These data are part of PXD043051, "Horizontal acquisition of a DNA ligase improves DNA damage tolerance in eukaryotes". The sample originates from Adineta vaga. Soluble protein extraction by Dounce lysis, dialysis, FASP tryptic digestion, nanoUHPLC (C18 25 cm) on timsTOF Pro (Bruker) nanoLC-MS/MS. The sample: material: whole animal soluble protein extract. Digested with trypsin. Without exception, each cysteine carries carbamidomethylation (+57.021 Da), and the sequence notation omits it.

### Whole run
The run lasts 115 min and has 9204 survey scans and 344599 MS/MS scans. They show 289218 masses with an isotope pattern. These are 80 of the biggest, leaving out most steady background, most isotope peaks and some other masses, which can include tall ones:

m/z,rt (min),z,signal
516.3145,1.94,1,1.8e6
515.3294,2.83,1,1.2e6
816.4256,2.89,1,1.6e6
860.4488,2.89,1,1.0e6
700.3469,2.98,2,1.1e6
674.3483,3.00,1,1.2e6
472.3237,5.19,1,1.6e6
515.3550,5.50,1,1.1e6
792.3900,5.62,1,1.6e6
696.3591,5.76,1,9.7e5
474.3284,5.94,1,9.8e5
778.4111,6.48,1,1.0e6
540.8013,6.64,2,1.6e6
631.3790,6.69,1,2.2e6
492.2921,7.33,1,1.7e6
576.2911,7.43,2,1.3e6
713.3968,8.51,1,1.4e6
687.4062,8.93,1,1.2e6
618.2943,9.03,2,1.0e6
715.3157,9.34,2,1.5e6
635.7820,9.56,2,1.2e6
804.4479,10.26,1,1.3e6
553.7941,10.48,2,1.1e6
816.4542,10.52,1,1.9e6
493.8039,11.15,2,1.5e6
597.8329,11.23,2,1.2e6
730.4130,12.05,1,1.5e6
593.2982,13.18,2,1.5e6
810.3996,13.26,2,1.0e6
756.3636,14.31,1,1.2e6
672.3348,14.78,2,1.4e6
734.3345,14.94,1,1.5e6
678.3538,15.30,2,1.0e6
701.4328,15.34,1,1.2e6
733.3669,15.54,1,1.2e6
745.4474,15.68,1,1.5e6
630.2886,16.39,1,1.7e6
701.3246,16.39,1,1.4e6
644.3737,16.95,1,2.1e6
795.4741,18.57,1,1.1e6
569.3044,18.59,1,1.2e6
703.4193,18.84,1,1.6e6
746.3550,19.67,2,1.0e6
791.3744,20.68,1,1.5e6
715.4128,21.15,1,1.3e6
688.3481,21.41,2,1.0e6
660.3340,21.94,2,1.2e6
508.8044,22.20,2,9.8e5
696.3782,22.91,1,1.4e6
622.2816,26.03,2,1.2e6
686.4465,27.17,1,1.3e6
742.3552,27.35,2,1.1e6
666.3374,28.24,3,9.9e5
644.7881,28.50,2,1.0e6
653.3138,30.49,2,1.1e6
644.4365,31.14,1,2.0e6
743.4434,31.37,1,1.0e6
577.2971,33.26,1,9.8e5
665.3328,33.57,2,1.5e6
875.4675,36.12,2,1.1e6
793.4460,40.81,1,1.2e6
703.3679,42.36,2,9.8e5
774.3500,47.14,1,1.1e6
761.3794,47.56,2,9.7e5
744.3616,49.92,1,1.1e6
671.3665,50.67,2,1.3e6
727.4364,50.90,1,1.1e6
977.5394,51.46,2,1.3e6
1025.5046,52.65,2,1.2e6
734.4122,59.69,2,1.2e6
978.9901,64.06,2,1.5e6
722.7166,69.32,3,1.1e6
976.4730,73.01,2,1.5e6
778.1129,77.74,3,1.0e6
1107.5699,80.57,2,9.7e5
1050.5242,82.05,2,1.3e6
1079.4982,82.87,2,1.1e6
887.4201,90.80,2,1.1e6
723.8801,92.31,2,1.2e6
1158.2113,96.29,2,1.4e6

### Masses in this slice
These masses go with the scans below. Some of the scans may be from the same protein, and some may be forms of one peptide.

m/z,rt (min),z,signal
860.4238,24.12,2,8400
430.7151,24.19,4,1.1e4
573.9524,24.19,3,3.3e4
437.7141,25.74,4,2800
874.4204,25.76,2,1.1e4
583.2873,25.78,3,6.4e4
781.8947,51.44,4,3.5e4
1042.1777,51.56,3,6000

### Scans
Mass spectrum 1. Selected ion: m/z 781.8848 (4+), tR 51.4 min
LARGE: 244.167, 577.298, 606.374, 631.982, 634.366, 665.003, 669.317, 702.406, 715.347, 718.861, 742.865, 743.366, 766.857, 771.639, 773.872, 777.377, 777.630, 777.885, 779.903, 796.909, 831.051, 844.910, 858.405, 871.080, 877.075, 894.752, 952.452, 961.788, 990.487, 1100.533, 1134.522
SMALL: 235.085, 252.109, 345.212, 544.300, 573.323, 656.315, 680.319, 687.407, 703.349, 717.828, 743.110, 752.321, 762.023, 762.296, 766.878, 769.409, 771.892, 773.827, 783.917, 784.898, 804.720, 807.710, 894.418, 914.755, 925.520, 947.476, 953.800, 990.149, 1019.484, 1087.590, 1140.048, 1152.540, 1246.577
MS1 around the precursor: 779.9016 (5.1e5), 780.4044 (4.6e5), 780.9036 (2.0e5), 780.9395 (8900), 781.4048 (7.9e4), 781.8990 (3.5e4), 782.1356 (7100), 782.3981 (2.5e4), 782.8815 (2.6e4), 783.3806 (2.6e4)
Fragment ions:
244.17,y2
345.21,y3
573.32,y5
1087.59,y9
544.30,y9^2
718.86,y12^2
796.91,y14^2
577.30,y15^3
1140.05,y20^2
831.05,y22^3
914.76,y24^3
952.45,y25^3
990.15,y26^3
742.87,y26^4
634.37,b6
766.86,b14^2
844.91,b16^2
1019.48,b19^2
894.42,b24^3
606.37,a6
777.38,parent-H2O^4
777.63,parent-NH3^4
743.11,y26^4 iso1
743.37,y26^4 iso2
777.89,parent-NH3^4 iso1
894.75,b24^3 iso1
990.49,y26^3 iso1
Interpretation: GVIINHPDGDDVYHGVPHDYTHLEVTPK [0.90]
Source protein: Hemoglobinase (XAT740_LOCUS15704, A0A814KCJ2, Adineta ricciae) (or a close relative)

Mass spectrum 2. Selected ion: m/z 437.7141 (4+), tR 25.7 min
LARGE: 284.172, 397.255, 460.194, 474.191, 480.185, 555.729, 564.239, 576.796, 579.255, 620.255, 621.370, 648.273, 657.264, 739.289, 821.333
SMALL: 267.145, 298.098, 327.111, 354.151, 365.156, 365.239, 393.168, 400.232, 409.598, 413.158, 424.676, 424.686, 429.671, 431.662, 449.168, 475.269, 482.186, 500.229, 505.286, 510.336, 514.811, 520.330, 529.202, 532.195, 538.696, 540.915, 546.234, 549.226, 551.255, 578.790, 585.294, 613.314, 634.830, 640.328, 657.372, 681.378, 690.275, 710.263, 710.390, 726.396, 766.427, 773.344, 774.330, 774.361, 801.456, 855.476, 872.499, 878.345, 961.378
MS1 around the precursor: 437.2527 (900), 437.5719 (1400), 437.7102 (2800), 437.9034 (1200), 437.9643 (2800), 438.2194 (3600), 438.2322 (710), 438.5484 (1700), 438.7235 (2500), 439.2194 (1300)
Fragment ions:
284.17,y2
397.26,y3
510.34,y4
801.46,y6
872.50,y7
505.29,y8^2
585.29,y9^2
634.83,y10^2
365.16,b3
480.19,b4
579.26,b5
739.29,b6
474.19,b8^2
555.73,b9^2
267.15,y2-NH3
621.37,y5-NH3
855.48,y7-NH3
429.67,b7-H2O^2
551.26,a5
298.10,int(CH)
532.20,int(CHAY)
Interpretation: [Formyl]-HQADVCHAYQILHK [0.90]
Source protein: Hemoglobinase (XAT740_LOCUS15704, A0A814KCJ2, Adineta ricciae) (or a close relative)

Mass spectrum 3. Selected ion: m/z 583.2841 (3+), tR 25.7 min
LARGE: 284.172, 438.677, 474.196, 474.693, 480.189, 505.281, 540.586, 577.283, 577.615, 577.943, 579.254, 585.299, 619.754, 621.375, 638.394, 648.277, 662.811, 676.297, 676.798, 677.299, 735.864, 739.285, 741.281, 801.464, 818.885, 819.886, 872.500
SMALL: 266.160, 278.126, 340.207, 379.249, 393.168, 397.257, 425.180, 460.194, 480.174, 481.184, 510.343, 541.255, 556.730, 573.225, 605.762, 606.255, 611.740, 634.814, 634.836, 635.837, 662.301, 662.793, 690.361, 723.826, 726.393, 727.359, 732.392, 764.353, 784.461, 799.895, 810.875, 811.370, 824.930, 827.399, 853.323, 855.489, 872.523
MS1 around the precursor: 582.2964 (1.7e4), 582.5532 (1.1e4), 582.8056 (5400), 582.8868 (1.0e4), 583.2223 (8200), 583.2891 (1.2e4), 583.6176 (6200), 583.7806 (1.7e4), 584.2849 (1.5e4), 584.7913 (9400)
The same neutral mass as scan 2, in a different charge state and at about the same time. Recurring here: scan 2's y2, y3, y4, y6, y7, y8^2, y9^2 and y10^2.
Fragment ions:
284.17,y2
397.26,y3
510.34,y4
638.39,y5
801.46,y6
872.50,y7
505.28,y8^2
585.30,y9^2
634.84,y10^2
480.19,b4
579.25,b5
739.29,b6
438.68,b7^2
474.20,b8^2
619.75,b10^2
676.30,b11^2
266.16,y2-H2O
379.25,y3-H2O
621.38,y5-NH3
723.83,b12-H2O^2
577.28,parent-H2O^3
577.62,parent-NH3^3
474.69,b8^2 iso1
676.80,b11^2 iso1
677.30,b11^2 iso2
Interpretation: [Formyl]-HQADVCHAYQILHK [0.85]
Source protein: Hemoglobinase (XAT740_LOCUS15704, A0A814KCJ2, Adineta ricciae) (or a close relative)

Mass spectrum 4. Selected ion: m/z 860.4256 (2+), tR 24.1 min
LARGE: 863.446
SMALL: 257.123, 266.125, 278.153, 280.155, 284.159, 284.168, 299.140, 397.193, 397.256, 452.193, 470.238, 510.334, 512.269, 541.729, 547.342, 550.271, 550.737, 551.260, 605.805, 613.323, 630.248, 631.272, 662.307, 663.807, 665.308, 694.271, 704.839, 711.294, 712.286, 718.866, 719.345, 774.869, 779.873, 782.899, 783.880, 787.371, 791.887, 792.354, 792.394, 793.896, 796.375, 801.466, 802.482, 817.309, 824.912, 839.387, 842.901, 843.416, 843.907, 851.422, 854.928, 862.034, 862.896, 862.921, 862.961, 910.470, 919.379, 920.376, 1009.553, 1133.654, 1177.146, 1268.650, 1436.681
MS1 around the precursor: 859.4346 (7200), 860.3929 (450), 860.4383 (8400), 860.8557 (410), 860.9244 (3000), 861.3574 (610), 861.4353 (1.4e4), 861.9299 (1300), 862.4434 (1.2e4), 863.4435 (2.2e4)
Relative to scan 2, this peptide measures about 27.99 Da lighter. Recurring here: that scan's y2, y3, y4 and y6. Shifted by that mass, divided by the ion's charge: scan 2's b4 to 452.19, b5 to 551.26, b6 to 711.29, b9^2 to 541.73.
Fragment ions:
284.17,y2
397.26,y3
510.33,y4
801.47,y6
1009.55,y8
1268.65,y10
791.89,y13^2
266.13,b2
452.19,b4
551.26,b5
711.29,b6
919.38,b8
541.73,b9^2
662.31,b11^2
1436.68,b12
787.37,b13^2
718.87,y12-H2O^2
719.35,y12-NH3^2
782.90,y13-H2O^2
694.27,b6-NH3
851.42,parent-H2O^2
792.39,y13^2 iso1
920.38,b8 iso1
Interpretation: HQADVCHAYQILHK [0.99]
Source protein: Hemoglobinase (XAT740_LOCUS15704, A0A814KCJ2, Adineta ricciae) (or a close relative)

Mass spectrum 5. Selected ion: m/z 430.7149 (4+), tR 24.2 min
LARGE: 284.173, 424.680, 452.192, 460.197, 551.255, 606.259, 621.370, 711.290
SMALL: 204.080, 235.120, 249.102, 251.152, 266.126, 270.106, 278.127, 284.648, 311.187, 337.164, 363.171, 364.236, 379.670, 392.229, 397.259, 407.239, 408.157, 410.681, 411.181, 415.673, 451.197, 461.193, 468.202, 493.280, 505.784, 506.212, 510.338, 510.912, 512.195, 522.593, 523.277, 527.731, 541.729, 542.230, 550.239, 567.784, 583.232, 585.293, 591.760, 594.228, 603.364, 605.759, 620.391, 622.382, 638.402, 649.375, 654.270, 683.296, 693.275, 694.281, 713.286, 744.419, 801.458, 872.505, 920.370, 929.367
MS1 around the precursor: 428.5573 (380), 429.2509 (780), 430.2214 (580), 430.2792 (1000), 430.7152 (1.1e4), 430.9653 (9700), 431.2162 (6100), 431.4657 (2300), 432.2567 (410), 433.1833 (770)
Same neutral mass as scan 4, in a different charge state and at about the same time. Shared peaks include scan 4's b4, b5, b6, b9^2, y2, y3, y4 and y6.
Fragment ions:
284.17,y2
397.26,y3
510.34,y4
638.40,y5
801.46,y6
872.51,y7
585.29,y9^2
266.13,b2
337.16,b3
452.19,b4
551.26,b5
711.29,b6
424.68,b7^2
460.20,b8^2
541.73,b9^2
605.76,b10^2
621.37,y5-NH3
311.19,y5-NH3^2
249.10,b2-NH3
693.28,b6-H2O
415.67,b7-H2O^2
451.20,b8-H2O^2
683.30,a6
251.15,int(LH)
363.17,int(AYQ)
364.24,int(ILH)
468.20,int(VCHA)
512.20,int(DVCH)
Interpretation: HQADVCHAYQILHK [0.99]
Source protein: Hemoglobinase (XAT740_LOCUS15704, A0A814KCJ2, Adineta ricciae) (or a close relative)

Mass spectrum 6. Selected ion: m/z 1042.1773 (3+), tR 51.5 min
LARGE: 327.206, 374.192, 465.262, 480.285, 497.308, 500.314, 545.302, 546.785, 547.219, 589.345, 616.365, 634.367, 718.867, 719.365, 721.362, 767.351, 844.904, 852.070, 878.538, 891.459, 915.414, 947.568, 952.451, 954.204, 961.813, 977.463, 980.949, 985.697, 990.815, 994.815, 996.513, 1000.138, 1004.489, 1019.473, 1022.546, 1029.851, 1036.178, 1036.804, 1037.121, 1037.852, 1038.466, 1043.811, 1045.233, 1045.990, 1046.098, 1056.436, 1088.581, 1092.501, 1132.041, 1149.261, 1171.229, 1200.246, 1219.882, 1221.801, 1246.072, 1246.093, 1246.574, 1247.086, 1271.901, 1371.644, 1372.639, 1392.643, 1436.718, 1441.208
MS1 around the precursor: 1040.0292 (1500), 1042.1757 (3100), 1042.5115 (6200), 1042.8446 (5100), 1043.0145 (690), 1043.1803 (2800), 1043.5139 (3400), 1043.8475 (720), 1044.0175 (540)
Same neutral mass as scan 1, at another charge and at about the same time. The peaks in common include that scan's b6, b16^2, b19^2, y12^2 and y25^3.
Fragment ions:
1436.72,y12
718.87,y12^2
996.51,y17^2
1246.07,y22^2
1371.64,y24^2
952.45,y25^3
497.31,b5
634.37,b6
844.90,b16^2
1019.47,b19^2
1441.21,b26^2
327.21,y3-H2O
480.29,b5-NH3
616.37,b6-H2O
1092.50,b20-NH3^2
1036.18,parent-H2O^3
719.37,y12^2 iso1
1246.57,y22^2 iso1
1247.09,y22^2 iso2
Interpretation: GVIINHPDGDDVYHGVPHDYTHLEVTPK [0.90]
Source protein: Hemoglobinase (XAT740_LOCUS15704, A0A814KCJ2, Adineta ricciae) (or a close relative)

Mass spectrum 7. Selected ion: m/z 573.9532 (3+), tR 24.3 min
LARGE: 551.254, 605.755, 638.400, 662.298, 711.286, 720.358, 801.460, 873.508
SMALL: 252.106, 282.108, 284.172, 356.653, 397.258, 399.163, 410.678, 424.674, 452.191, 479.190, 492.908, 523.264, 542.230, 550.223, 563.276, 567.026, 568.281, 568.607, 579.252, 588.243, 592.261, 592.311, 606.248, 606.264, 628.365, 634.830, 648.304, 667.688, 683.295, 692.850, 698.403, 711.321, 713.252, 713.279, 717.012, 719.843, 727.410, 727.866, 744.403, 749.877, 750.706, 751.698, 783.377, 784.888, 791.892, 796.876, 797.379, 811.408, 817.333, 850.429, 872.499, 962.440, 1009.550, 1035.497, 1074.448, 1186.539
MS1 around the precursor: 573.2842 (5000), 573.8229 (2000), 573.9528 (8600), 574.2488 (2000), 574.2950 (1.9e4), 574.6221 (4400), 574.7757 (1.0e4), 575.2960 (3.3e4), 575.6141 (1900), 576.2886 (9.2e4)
The same neutral mass as scan 4, in a different charge state and at about the same time. Recurring here: that scan's b5, b6, b11^2, y2, y3, y6, y8 and y13^2.
Fragment ions:
284.17,y2
397.26,y3
638.40,y5
801.46,y6
872.50,y7
1009.55,y8
634.83,y10^2
727.87,y12^2
791.89,y13^2
452.19,b4
551.25,b5
711.29,b6
424.67,b7^2
605.76,b10^2
662.30,b11^2
783.38,y13-NH3^2
523.26,a5
683.30,a6
568.28,parent-NH3^3
Interpretation: HQADVCHAYQILHK [0.99]
Source protein: Hemoglobinase (XAT740_LOCUS15704, A0A814KCJ2, Adineta ricciae) (or a close relative)

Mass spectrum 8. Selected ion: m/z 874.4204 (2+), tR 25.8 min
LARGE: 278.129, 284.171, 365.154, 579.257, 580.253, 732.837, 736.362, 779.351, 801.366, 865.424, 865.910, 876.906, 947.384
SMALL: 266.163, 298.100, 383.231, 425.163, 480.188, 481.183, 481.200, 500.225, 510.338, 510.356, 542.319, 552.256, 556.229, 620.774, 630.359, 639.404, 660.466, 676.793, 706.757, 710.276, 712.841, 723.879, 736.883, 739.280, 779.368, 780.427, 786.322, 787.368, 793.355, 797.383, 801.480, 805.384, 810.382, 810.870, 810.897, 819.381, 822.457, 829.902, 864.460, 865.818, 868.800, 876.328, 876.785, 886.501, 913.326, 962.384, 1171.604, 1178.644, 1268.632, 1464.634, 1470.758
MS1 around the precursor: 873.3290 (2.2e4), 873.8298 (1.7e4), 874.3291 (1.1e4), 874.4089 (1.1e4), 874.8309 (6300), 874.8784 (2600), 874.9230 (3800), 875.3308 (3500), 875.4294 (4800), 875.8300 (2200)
The same neutral mass as scan 2, in a different charge state and at about the same time. Shared peaks include scan 2's b3, b4, b5, b6, y2 and y4.
Fragment ions:
284.17,y2
510.34,y4
1268.63,y10
365.15,b3
480.19,b4
579.26,b5
739.28,b6
876.33,b7
947.38,b8
732.84,b12^2
801.37,b13^2
865.42,parent-H2O^2
865.91,parent-NH3^2
500.23,int(HAYQ)
Interpretation: [Formyl]-HQADVCHAYQILHK [0.80]
Source protein: Hemoglobinase (XAT740_LOCUS15704, A0A814KCJ2, Adineta ricciae) (or a close relative), if the peptide is right

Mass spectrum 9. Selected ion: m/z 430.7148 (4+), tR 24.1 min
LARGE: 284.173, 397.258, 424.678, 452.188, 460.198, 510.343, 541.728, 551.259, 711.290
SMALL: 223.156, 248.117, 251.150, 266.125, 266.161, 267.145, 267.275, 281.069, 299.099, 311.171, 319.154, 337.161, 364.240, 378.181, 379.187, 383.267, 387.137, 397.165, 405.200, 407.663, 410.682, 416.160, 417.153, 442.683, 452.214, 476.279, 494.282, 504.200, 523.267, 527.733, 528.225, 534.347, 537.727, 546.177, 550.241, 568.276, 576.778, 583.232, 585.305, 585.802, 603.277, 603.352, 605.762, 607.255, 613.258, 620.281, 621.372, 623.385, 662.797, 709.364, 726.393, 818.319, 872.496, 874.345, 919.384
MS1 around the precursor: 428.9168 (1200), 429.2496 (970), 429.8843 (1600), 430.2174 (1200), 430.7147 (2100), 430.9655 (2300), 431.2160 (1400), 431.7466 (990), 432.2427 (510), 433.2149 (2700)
Same precursor as scan 5 and at about the same time. Shared peaks include scan 5's b8^2, b9^2, b10^2, y2, y3, y4, y7 and y9^2.
Fragment ions:
284.17,y2
397.26,y3
510.34,y4
872.50,y7
585.31,y9^2
266.13,b2
337.16,b3
452.19,b4
551.26,b5
711.29,b6
424.68,b7^2
919.38,b8
460.20,b8^2
541.73,b9^2
605.76,b10^2
266.16,y2-H2O
267.15,y2-NH3
621.37,y5-NH3
576.78,y9-NH3^2
248.12,b2-H2O
319.15,b3-H2O
416.16,b7-NH3^2
523.27,a5
223.16,int(LH-CO)
251.15,int(LH)
397.17,int(VCH)
585.80,y9^2 iso1
Interpretation: HQADVCHAYQILHK [0.99]
Source protein: Hemoglobinase (XAT740_LOCUS15704, A0A814KCJ2, Adineta ricciae) (or a close relative)

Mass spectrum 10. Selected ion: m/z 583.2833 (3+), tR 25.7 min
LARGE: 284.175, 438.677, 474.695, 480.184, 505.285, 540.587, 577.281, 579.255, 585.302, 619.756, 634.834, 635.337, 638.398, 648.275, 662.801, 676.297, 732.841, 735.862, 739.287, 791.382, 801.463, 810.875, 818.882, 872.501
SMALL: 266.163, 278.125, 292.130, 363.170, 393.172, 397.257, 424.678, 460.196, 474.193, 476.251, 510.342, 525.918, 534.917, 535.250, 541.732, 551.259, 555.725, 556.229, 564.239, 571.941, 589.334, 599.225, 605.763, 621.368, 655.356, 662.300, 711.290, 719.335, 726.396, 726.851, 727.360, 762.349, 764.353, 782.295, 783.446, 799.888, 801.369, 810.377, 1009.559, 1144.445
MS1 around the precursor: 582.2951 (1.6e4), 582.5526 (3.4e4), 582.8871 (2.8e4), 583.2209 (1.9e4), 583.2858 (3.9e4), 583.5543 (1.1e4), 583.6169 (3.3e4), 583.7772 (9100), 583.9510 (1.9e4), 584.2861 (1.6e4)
The same neutral mass as scan 2, at another charge and at about the same time. Recurring here: that scan's y2, y3, y4, y6, y7, y8^2, y9^2 and y10^2.
Fragment ions:
284.18,y2
397.26,y3
510.34,y4
638.40,y5
801.46,y6
872.50,y7
1009.56,y8
505.29,y8^2
585.30,y9^2
634.83,y10^2
480.18,b4
579.26,b5
739.29,b6
438.68,b7^2
474.19,b8^2
555.73,b9^2
619.76,b10^2
676.30,b11^2
732.84,b12^2
801.37,b13^2
266.16,y2-H2O
621.37,y5-NH3
551.26,a5
711.29,a6
577.28,parent-H2O^3
292.13,int(YQ)
363.17,int(AYQ)
476.25,int(AYQI)
556.23,b9^2 iso1
635.34,y10^2 iso1
Interpretation: [Formyl]-HQADVCHAYQILHK [0.85]
Source protein: Hemoglobinase (XAT740_LOCUS15704, A0A814KCJ2, Adineta ricciae) (or a close relative)

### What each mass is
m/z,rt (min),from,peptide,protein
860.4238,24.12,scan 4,HQADVCHAYQILHK,Hemoglobinase (A0A814KCJ2) (or a close relative)
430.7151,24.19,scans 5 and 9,HQADVCHAYQILHK,Hemoglobinase (A0A814KCJ2) (or a close relative)
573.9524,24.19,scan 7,HQADVCHAYQILHK,Hemoglobinase (A0A814KCJ2) (or a close relative)
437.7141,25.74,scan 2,[Formyl]-HQADVCHAYQILHK,Hemoglobinase (A0A814KCJ2) (or a close relative)
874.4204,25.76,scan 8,[Formyl]-HQADVCHAYQILHK (uncertain),"Hemoglobinase (A0A814KCJ2) (or a close relative), if the peptide is right"
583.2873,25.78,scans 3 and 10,[Formyl]-HQADVCHAYQILHK,Hemoglobinase (A0A814KCJ2) (or a close relative)
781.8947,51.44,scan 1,GVIINHPDGDDVYHGVPHDYTHLEVTPK,Hemoglobinase (A0A814KCJ2) (or a close relative)
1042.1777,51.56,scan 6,GVIINHPDGDDVYHGVPHDYTHLEVTPK,Hemoglobinase (A0A814KCJ2) (or a close relative)

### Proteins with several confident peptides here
- Scans 1, 2, 3, 4, 5, 6, 7, 9 and 10: 2 peptides of Hemoglobinase (XAT740_LOCUS15704, A0A814KCJ2, Adineta ricciae). These scans cover residues 40-53 and 79-106 of its 1230 residues. Scan 8 may belong here too.